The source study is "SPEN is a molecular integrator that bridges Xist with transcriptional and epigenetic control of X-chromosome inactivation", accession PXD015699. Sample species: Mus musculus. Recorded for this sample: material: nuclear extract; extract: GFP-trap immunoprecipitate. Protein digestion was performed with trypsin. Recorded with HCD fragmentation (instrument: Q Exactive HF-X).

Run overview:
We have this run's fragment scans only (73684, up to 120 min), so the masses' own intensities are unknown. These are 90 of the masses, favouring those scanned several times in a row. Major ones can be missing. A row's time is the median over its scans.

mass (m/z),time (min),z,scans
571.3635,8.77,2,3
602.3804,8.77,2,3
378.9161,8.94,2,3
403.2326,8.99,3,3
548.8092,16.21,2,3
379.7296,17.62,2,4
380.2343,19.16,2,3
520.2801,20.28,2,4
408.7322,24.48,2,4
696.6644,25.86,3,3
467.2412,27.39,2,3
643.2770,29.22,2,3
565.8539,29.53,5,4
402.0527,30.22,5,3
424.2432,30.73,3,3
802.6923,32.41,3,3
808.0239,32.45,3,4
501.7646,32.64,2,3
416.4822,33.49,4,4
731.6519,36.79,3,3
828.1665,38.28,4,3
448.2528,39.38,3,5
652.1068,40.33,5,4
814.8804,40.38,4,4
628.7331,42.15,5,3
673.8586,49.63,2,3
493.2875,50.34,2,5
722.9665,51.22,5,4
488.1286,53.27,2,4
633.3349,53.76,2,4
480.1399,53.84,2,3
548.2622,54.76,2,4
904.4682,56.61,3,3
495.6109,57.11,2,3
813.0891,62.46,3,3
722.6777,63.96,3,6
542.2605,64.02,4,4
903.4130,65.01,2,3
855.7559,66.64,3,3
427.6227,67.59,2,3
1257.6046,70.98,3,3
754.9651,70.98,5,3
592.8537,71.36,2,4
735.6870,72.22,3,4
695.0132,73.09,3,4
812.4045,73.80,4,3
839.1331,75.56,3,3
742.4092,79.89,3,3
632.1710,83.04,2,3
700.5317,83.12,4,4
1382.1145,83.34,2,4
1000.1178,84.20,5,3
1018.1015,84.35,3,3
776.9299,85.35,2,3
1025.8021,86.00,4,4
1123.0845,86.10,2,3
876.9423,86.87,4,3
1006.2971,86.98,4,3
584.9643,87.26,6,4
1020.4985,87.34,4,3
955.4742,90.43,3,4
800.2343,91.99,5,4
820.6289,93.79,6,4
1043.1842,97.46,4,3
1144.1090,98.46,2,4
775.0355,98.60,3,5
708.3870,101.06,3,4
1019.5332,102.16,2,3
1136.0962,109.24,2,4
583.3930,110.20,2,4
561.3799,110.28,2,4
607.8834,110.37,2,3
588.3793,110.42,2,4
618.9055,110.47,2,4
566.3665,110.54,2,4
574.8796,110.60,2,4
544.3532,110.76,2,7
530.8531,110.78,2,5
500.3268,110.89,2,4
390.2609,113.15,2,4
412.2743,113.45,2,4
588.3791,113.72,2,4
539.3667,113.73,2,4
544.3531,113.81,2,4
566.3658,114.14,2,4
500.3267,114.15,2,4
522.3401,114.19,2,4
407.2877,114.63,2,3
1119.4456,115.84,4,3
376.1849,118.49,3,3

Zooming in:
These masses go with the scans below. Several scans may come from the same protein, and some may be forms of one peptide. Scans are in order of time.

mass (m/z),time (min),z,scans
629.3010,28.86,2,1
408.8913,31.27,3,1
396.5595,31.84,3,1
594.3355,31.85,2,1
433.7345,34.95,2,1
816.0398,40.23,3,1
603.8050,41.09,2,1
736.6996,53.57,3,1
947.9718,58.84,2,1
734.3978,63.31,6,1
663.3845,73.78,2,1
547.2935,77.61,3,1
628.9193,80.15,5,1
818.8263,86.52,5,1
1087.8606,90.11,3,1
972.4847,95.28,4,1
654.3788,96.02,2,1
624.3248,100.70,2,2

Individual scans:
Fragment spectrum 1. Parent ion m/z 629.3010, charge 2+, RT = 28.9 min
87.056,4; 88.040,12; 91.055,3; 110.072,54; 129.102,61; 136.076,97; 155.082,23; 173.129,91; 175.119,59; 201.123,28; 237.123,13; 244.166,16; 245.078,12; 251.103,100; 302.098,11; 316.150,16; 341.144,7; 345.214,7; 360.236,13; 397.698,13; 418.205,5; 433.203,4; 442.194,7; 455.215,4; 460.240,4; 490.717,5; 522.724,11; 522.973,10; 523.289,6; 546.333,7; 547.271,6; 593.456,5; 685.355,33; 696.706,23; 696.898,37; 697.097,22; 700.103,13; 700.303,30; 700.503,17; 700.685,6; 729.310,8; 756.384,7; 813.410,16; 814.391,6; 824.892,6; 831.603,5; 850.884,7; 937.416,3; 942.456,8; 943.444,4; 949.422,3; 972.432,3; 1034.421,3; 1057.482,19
Top candidate: SLDEGAPQDTPK (prob. 0.99)
Ion assignments:
- a2, 173.129
- y1-H2O, 129.102
- y6, 685.355
- b2, 201.123
- y10, 1057.482
- y2, 244.166
- y8, 813.410
- b3, 316.150
- D immonium, 88.040
- int(DEG), 302.098
- y9, 942.456
- y3, 345.214
- int(PQDT), 442.194
- y7, 756.384
- int(PQD), 341.144
- y4, 460.240

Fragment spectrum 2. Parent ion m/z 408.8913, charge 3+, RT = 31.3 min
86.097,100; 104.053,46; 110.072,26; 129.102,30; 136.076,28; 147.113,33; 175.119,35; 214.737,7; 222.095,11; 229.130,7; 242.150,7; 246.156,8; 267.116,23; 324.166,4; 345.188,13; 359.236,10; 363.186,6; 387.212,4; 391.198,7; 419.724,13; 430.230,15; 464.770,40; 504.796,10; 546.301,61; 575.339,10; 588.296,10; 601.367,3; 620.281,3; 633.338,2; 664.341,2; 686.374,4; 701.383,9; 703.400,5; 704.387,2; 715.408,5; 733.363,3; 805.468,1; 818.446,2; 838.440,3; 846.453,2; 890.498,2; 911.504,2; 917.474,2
Top candidate: LSSVHISAPGEK (prob. 0.90)
Ion assignments:
- L/I immonium, 86.097
- y1, 147.113
- y1-H2O, 129.102
- H immonium, 110.072
- y4, 430.230
- y8++, 419.724
- y6, 588.296
- y7, 701.383
- int(SVH), 324.166
- y8, 838.440

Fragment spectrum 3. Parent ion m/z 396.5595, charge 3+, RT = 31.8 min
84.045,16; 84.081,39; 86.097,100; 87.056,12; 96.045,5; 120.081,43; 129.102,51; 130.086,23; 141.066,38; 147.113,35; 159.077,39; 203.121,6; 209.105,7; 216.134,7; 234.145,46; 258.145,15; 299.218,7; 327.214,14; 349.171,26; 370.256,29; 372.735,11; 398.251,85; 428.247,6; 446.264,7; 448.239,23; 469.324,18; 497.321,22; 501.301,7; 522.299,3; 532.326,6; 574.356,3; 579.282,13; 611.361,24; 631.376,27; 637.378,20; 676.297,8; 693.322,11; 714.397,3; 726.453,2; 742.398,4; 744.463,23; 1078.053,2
Top candidate: GESGILGKEGLK (prob. 0.99)
Ion assignments:
- L/I immonium, 86.097
- y1-H2O, 129.102
- a2, 159.077
- K-NH3 immonium, 84.081
- y1, 147.113
- y6, 631.376
- y7, 744.463
- y1-NH3, 130.086
- E-H2O immonium, 84.045
- int(SGI), 258.145
- y7++, 372.735
- y10++, 501.301
- y4, 446.264
- y4-H2O, 428.247
- b8, 742.398
- y5, 574.356
- y7-H2O, 726.453
Probable second peptide in the scan: RGLAVNMVDSK, 3+, precursor 397.22. Ions: y2 234.145, b3 327.214, y3 349.171, b4 398.251, y4 448.239, b5 497.321, y5 579.282, b6 611.361, y6 693.322

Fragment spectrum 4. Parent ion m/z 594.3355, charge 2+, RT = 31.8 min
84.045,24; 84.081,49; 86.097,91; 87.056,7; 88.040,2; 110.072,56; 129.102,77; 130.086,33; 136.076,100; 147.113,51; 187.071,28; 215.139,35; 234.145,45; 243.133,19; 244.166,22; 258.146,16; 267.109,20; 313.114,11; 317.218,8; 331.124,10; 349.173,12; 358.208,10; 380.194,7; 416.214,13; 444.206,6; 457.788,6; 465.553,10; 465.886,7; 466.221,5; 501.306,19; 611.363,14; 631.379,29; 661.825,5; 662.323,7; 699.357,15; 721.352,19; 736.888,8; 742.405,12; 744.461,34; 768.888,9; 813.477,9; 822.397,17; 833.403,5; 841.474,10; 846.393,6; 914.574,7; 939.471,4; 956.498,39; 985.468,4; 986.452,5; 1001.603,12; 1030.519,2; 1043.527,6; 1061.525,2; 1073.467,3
Same neutral mass as scan 3, in a different charge state and at about the same time. Shared peaks include scan 3's b8, y1, y6, y7 and y10++.
Top candidate: GESGILGKEGLK (prob. 0.99)
Ion assignments:
- L/I immonium, 86.097
- y1-H2O, 129.102
- y1, 147.113
- K-NH3 immonium, 84.081
- y7, 744.461
- y1-NH3, 130.086
- y6, 631.379
- b2, 187.071
- E-H2O immonium, 84.045
- y10++, 501.306
- int(SGI), 258.146
- a5, 416.214
- y10, 1001.603
- b8, 742.405
- b4-H2O, 313.114
- b4, 331.124
- y3, 317.218
- y9, 914.574
- y9++, 457.788
- b5, 444.206
Probable second peptide in the scan: RGLAVNMVDSK, 2+, precursor 595.32. Ions: y2 234.145, y3 349.173, b6 611.363, b8 841.474, b9 956.498, b10 1043.527

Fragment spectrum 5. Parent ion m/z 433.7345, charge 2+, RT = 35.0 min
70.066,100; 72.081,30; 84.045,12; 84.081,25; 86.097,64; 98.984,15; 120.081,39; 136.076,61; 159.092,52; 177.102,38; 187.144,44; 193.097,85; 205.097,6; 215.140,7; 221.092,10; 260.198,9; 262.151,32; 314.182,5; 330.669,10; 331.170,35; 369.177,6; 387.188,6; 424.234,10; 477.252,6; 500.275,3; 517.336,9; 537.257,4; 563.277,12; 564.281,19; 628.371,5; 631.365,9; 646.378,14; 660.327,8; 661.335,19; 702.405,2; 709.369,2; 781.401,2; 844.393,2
Top candidate: GYEGSLIK (prob. 0.35) / anything else (prob. 0.65)
Ion assignments:
- a2, 193.097
- L/I immonium, 86.097
- Y immonium, 136.076
- K-NH3 immonium, 84.081
- y6, 646.378
- E-H2O immonium, 84.045
- b2, 221.092
- y5, 517.336
- y2, 260.198
- int(EGSL), 387.188
- y6-H2O, 628.371

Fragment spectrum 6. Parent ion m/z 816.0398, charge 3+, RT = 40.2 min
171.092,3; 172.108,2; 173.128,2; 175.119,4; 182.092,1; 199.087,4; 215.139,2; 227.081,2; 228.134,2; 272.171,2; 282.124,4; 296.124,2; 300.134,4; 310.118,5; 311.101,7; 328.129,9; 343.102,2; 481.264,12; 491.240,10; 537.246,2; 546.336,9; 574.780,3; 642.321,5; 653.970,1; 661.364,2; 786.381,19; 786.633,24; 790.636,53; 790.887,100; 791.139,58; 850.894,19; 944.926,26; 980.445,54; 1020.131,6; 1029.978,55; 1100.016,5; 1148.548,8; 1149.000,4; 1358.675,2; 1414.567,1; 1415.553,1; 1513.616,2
Top candidate: unknown

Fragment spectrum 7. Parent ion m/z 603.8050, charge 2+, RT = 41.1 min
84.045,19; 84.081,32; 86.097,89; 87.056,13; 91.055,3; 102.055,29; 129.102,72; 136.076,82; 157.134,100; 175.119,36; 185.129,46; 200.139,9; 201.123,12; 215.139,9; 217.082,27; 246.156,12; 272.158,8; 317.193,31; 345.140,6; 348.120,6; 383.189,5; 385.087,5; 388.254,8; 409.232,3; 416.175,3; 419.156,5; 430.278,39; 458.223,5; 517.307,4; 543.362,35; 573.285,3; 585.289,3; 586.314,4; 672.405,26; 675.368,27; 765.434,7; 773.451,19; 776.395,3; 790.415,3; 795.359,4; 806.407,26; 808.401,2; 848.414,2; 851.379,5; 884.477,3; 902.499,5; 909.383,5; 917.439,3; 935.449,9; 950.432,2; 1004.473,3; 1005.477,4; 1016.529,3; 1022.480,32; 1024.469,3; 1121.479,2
Top candidate: ALSEMASEQLK (prob. 0.99)
Ion assignments:
- a2, 157.134
- L/I immonium, 86.097
- y1-H2O, 129.102
- b2, 185.129
- y9, 1022.480
- K-NH3 immonium, 84.081
- E immonium, 102.055
- y6, 675.368
- y7, 806.407
- E-H2O immonium, 84.045
- y8, 935.449
- y3, 388.254
- b3, 272.158
- int(SEM), 348.120
- int(SEQ), 345.140
- b4-H2O, 383.189
- int(SEMA), 419.156
- y5-H2O, 586.314
- int(ASEQ), 416.175
- y8-H2O, 917.439
- y9-H2O, 1004.473
Probable second peptide in the scan: AKEESSYNETELLAAR, 3+, precursor 604.30. Ions: y1 175.119, b2 200.139, y2 246.156, y3 317.193, y4 430.278, b4 458.223, y5 543.362, y6 672.405, y7 773.451, y8 902.499, y9 1016.529

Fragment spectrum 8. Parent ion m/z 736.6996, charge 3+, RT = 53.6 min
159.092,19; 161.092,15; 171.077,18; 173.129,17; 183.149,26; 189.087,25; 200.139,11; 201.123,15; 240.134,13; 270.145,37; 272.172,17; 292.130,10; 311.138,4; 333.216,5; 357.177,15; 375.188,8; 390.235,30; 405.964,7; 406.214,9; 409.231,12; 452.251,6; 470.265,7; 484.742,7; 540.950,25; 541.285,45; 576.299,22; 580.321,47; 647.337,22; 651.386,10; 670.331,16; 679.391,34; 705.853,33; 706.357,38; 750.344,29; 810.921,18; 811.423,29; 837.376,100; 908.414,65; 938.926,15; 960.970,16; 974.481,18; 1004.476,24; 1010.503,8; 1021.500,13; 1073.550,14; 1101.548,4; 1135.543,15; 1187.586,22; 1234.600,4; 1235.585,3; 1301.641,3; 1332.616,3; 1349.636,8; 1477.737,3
Top candidate: STVSLDQKDVNLASCAADGSVK (prob. 0.99)
Ion assignments:
- y9, 837.376
- y10, 908.414
- b3-H2O, 270.145
- y4, 390.235
- y8, 750.344
- b2, 189.087
- y11-NH3, 1004.476
- b11, 1187.586
- y7, 647.337
- y6, 576.299
- b2-H2O, 171.077
- b9, 974.481
- int(TV-CO), 173.129
- y19++, 960.970
- int(TV), 201.123
- y12, 1135.543
- b4-H2O, 357.177
- a2, 161.092
- b10, 1073.550
- y11, 1021.500
- y14, 1349.636
- b4, 375.188
- y20++, 1010.503
- b5-H2O, 470.265
- y3, 333.216
- y13, 1234.600
- y15, 1477.737
- y14-NH3, 1332.616

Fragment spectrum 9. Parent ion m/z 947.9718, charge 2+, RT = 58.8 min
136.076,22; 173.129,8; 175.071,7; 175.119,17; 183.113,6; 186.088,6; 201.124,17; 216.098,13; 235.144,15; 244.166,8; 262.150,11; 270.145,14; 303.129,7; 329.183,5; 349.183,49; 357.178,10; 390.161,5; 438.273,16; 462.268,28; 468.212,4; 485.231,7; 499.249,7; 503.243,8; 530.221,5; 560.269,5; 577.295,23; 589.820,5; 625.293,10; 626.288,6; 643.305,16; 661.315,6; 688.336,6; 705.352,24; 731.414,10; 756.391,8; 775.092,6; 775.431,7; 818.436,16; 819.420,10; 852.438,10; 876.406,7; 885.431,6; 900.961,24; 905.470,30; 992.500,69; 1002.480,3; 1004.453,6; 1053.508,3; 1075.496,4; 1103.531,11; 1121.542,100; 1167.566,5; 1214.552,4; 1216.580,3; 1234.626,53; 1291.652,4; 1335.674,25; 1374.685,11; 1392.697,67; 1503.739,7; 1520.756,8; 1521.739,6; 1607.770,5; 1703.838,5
Top candidate: LSSSQGTIESSLQDISSR (prob. 0.99)
Ion assignments:
- y10, 1121.542
- y9, 992.500
- y13, 1392.697
- y11, 1234.626
- y3, 349.183
- y8, 905.470
- y4, 462.268
- y12, 1335.674
- y6, 705.352
- y5, 577.295
- y1, 175.119
- b2, 201.124
- b7-H2O, 643.305
- y7, 818.436
- b3-H2O, 270.145
- int(SQ), 216.098
- y10-H2O, 1103.531
- y13-H2O, 1374.685
- y2, 262.150
- b4-H2O, 357.178
- b8-H2O, 756.391
- b5, 503.243
- y14, 1520.756
- a2, 173.129
- b5-H2O, 485.231
- int(SS), 175.071
- int(SSQ), 303.129
- y14-NH3, 1503.739
- b2-H2O, 183.113
- b9-H2O, 885.431
- int(QG), 186.088
- b7, 661.315
- int(SLQ), 329.183
- int(SSSQ), 390.161
- b6, 560.269

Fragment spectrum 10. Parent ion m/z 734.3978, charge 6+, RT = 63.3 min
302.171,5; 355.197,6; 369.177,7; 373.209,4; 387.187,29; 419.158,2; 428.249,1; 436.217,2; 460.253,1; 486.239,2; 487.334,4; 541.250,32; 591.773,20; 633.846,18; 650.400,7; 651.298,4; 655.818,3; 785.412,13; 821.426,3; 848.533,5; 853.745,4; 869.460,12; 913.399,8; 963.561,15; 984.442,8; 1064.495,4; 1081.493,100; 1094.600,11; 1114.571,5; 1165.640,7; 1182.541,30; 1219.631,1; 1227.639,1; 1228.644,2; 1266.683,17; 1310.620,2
Top candidate: no confident match
Some peaks fit a peptide that may have been co-isolated: TVTAMDVVYALKR, 2+, precursor 733.91. Ions: b3 302.171, b4 373.209, y4 487.334, y5 650.400, y7 848.533, y8 963.561, y9 1094.600, y10 1165.640, y11 1266.683

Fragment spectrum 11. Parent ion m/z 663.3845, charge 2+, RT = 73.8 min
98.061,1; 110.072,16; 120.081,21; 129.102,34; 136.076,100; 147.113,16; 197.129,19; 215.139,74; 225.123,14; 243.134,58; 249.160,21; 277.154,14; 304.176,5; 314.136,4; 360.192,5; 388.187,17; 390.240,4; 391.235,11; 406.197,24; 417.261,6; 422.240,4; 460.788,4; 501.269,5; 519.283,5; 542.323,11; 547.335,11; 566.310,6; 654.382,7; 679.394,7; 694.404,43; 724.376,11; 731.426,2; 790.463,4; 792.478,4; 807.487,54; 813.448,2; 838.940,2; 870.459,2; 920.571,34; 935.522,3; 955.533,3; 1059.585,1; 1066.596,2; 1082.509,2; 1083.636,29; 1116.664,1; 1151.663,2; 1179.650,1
Top candidate: ELYLLFRPFK (prob. 0.99)
Ion assignments:
- Y immonium, 136.076
- a2, 215.139
- b2, 243.134
- y6, 807.487
- y5, 694.404
- y1-H2O, 129.102
- y7, 920.571
- y8, 1083.636
- b3, 406.197
- F immonium, 120.081
- b3-H2O, 388.187
- y1, 147.113
- b2-H2O, 225.123
- y2-NH3, 277.154
- y3, 391.235
- y4, 547.335
- y8++, 542.323
- parent-H2O++, 654.382
- int(LFR), 417.261
- b4-H2O, 501.269
- int(FR), 304.176
- b4, 519.283
- y7++, 460.788
- y6-NH3, 790.463
- int(LYL), 390.240
- a9, 1151.663
- b9, 1179.650

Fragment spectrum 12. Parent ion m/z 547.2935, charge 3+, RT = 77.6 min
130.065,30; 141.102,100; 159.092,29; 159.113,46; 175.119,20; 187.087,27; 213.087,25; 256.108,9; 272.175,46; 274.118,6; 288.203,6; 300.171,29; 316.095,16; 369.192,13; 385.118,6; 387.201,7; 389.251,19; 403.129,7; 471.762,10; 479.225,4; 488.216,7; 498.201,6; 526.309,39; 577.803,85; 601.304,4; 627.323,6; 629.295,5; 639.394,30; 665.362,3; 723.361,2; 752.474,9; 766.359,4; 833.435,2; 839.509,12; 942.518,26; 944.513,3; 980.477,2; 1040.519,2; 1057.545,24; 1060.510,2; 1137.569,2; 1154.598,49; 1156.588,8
Top candidate: LWSVPDCSLLHTLR (prob. 0.99)
Ion assignments:
- y10++, 577.803
- y10, 1154.598
- a2, 272.175
- y4, 526.309
- y5, 639.394
- b2, 300.171
- W immonium, 159.092
- y8, 942.518
- int(PD), 213.087
- y9, 1057.545
- y1, 175.119
- y3, 389.251
- int(PDC), 316.095
- b3-H2O, 369.192
- y7, 839.509
- y8++, 471.762
- y6, 752.474
- int(WS-H2O), 256.108
- b3, 387.201
- int(PDCS), 403.129
- y2, 288.203
- int(WS), 274.118
- int(PDCSLL), 629.295
- y9-NH3, 1040.519
- y10-NH3, 1137.569

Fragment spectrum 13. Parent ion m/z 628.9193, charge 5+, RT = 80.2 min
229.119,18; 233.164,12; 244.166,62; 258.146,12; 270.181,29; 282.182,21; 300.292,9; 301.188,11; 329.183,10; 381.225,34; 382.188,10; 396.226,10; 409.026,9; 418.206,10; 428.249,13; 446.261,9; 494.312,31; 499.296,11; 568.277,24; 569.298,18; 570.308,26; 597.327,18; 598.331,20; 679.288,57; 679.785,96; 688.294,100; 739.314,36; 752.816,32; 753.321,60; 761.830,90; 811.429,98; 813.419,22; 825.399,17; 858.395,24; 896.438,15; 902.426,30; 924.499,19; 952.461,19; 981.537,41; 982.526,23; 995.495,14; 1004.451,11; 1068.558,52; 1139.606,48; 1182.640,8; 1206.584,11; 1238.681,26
Top candidate: QGEEEVASHHEAAFPIAVVASGIWMLHPK (prob. 0.90)
Ion assignments:
- b13++, 688.294
- y6, 811.429
- b13-NH3++, 679.785
- b14++, 761.830
- y2, 244.166
- b14-NH3++, 753.321
- b13-H2O++, 679.288
- y9, 1068.558
- y10, 1139.606
- y8, 981.537
- y3, 381.225
- b14-H2O++, 752.816
- y4, 494.312
- b17++, 902.426
- int(AVV), 270.181
- y10++, 570.308
- y11, 1238.681
- b16-NH3++, 858.395
- int(PIA), 282.182
- y7, 924.499
- int(EV), 229.119
- int(VAS), 258.146
- int(ASGI), 329.183
- int(MLH), 382.188

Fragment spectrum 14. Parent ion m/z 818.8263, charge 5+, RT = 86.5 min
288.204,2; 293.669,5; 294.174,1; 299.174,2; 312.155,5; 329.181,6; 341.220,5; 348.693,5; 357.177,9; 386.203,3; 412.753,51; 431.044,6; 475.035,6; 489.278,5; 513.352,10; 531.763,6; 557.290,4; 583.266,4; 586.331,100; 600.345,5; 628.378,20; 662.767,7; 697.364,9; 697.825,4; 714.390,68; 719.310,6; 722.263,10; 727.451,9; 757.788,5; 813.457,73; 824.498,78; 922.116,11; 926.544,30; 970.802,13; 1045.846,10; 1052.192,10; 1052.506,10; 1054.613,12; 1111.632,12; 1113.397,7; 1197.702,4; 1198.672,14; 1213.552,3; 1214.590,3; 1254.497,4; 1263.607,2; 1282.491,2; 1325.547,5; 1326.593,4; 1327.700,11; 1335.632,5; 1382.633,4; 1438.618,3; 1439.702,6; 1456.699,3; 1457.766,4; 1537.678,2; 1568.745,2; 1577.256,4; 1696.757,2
Top candidate: [Acetyl]-SNLKPDVEHCTGAGTGSPLEEEVRTLFVSGLPVDIKPR (prob. 0.90)
Ion assignments:
- y7, 824.498
- y7++, 412.753
- y5, 628.378
- b27+++, 970.802
- y4, 513.352
- b3, 357.177
- y6, 727.451
- a3, 329.181
- b9++, 531.763
- int(PDV), 312.155
- b13++, 697.825
- b30++, 1577.256
- b10++, 583.266
- b30-NH3++, 1568.745
- b17, 1696.757

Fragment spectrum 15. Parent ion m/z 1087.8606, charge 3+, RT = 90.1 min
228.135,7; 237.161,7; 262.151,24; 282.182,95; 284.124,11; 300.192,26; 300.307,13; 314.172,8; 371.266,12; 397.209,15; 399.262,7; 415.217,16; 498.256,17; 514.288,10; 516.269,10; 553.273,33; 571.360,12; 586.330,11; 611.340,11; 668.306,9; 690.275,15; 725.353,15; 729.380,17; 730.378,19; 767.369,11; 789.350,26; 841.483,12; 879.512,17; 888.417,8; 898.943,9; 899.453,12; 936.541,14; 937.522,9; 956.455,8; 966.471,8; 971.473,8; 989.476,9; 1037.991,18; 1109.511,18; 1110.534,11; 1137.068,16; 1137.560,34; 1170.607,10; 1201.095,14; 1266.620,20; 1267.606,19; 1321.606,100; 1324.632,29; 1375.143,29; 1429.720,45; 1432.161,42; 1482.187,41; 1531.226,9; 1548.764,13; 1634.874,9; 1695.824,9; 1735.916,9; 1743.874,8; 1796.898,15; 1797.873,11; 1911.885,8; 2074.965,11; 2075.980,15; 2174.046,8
Top candidate: VTVVDTDMQVVYDTFVKPDNEVVDYNTR (prob. 0.99)
Ion assignments:
- y11, 1321.606
- b3-H2O, 282.182
- y24++, 1432.161
- y19++ isotope, 1137.560
- y4, 553.273
- b3, 300.192
- y21++, 1266.620
- y17++, 1037.991
- y9, 1109.511
- int(TVVD), 415.217
- y19++, 1137.068
- y17 isotope, 2075.980
- y12++, 725.353
- y15, 1796.898
- y20++, 1201.095
- y13, 1548.764
- a4, 371.266
- y6, 767.369
- y17, 2074.965
- b5, 514.288
- y5, 668.306
- y15++, 898.943
- b9, 989.476
- y14, 1695.824
- y26++, 1531.226
- y18, 2174.046
- y16++, 956.455
- int(VVD), 314.172
- y16, 1911.885
- int(QV), 228.135
- b4, 399.262

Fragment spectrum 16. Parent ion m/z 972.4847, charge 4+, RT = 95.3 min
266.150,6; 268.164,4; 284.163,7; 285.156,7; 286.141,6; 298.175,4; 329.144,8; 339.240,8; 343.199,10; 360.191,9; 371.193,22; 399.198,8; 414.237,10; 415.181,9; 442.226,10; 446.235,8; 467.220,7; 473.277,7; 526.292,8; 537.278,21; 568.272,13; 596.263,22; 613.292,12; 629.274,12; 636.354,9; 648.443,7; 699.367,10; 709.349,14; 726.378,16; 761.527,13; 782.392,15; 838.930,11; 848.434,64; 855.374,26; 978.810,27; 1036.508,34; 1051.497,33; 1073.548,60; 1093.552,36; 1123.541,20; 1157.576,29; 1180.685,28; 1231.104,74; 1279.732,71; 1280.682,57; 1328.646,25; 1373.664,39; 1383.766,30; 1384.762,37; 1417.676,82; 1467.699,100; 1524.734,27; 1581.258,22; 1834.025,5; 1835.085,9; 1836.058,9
Top candidate: AGIEAGNINITSGEVFEIEEHISERQAEVLAEFER (prob. 0.90)
Ion assignments:
- y25++, 1467.699
- y20++, 1231.104
- y23++, 1373.664
- y17++, 1036.508
- y19++, 1157.576
- y25+++, 978.810
- y27++, 1581.258
- b4, 371.193
- b7-NH3, 596.263
- b8, 726.378
- y13++, 782.392
- b8-NH3, 709.349
- b7, 613.292
- y14++, 838.930
- b5, 442.226
- a4, 343.199
- a5, 414.237
- int(QAE), 329.144
- int(GNIN), 399.198
- int(GNI), 285.156
Probable second peptide in the scan: VEGEVDPEPVYIPTPSVIEPIKPLVLPQPDLSSTTK, 4+, precursor 971.78. Ions: b3 286.141, b4 415.181, b6 629.274, y6 636.354, y8 848.434, b8 855.374, b10 1051.497, y10 1073.548

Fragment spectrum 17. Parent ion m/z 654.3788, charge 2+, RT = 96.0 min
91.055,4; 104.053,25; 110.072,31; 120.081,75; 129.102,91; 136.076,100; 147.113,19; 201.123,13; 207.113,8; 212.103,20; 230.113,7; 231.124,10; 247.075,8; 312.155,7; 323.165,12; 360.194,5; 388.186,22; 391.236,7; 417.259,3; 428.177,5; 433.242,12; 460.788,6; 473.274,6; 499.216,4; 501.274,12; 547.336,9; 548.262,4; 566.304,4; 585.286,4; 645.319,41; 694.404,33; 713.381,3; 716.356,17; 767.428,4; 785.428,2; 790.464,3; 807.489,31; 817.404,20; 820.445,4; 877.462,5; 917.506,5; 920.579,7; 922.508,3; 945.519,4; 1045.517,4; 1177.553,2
Compared with scan 11, the neutral mass is about 18.01 Da lighter. Recurring here: that scan's y1, y3, y4, y5, y6, y7 and y7++. Shifted by that mass: scan 11's b3 to 388.186, b4 to 501.274.
Top candidate: [Glu->pyro-Glu]-ELYLLFRPFK (prob. 0.70) / anything else (prob. 0.30)
Ion assignments:
- Y immonium, 136.076
- y1-H2O, 129.102
- F immonium, 120.081
- y5, 694.404
- y6, 807.489
- b3, 388.186
- y1, 147.113
- b4, 501.274
- y4, 547.336
- b2-H2O, 207.113
- y7, 920.579
- y3, 391.236
- a4, 473.274
- y7++, 460.788
- a3, 360.194
- int(LFR), 417.259
- y6-NH3, 790.464

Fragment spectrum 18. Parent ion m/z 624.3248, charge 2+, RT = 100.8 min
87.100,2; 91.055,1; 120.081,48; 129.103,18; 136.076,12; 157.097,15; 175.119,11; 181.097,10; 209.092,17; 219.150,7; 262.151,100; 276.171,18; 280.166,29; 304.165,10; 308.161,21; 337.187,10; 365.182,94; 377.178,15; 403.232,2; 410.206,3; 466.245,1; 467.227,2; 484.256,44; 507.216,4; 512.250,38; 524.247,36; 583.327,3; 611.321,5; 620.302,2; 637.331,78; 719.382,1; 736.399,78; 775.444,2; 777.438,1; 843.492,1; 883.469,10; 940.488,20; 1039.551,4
Top candidate: [Gln->pyro-Glu]-QPVGFVIFDSR (prob. 0.99)
Ion assignments:
- y2, 262.151
- b4, 365.182
- y6, 736.399
- y5, 637.331
- F immonium, 120.081
- a5, 484.256
- b5, 512.250
- y4, 524.247
- a3, 280.166
- b3, 308.161
- y8, 940.488
- int(VG-CO), 129.103
- b2, 209.092
- y3, 377.178
- int(VG), 157.097
- y1, 175.119
- a2, 181.097
- int(VGF), 304.165
- y7, 883.469
- a4, 337.187
- b6, 611.321
- y9, 1039.551
- y4-NH3, 507.216
- a6, 583.327
- y5-NH3, 620.302
- int(VGFV), 403.232

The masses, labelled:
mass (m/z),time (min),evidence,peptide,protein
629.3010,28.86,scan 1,SLDEGAPQDTPK,Rexo1
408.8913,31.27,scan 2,LSSVHISAPGEK,Rexo1
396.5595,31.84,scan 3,GESGILGKEGLK,Prpf4
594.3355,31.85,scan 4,GESGILGKEGLK,Prpf4
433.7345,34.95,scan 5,GYEGSLIK (only a guess),"Rbpms2 (or a close relative), if the peptide is right"
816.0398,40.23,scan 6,unknown,-
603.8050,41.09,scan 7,ALSEMASEQLK,Gle1
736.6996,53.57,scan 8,STVSLDQKDVNLASCAADGSVK,Prpf4
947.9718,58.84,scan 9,LSSSQGTIESSLQDISSR,Tbk1
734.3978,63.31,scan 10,unknown,-
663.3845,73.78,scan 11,ELYLLFRPFK,Rbpms2 (or a close relative)
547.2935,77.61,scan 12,LWSVPDCSLLHTLR,Prpf4
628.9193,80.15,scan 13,QGEEEVASHHEAAFPIAVVASGIWMLHPK,Gle1
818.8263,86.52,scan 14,[Acetyl]-SNLKPDVEHCTGAGTGSPLEEEVRTLFVSGLPVDIKPR,Rbpms2
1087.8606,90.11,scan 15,VTVVDTDMQVVYDTFVKPDNEVVDYNTR,Rexo1
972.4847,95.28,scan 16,AGIEAGNINITSGEVFEIEEHISERQAEVLAEFER,Prpf4
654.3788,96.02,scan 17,[Glu->pyro-Glu]-ELYLLFRPFK (uncertain),"Rbpms2 (or a close relative), if the peptide is right"
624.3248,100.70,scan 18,[Gln->pyro-Glu]-QPVGFVIFDSR,Rbpms2

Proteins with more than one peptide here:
- Scans 1, 2 and 15: 3 peptides of RNA exonuclease 1 homolog (Rexo1, Q7TT28). These scans cover residues 487-498, 711-722 and 1071-1098 of its 1213 residues.
- Scans 3, 4, 8, 12 and 16: 4 peptides of U4/U6 small nuclear ribonucleoprotein Prp4 (Prpf4, Q9DAW6). These scans cover residues 45-91, 256-269 and 284-305 of its 521 residues.
- Scans 7 and 13: 2 peptides of mRNA export factor GLE1 (Gle1, Q8R322). These scans cover residues 162-172 and 488-516 of its 699 residues.
- Scans 11, 14 and 18: 3 peptides of RNA-binding protein with multiple splicing 2 (Rbpms2, Q8VC52). These scans cover residues 2-49 and 62-72 of its 206 residues. 1 of the peptides could also come from a close relative. Scans 5 and 17 may belong here too.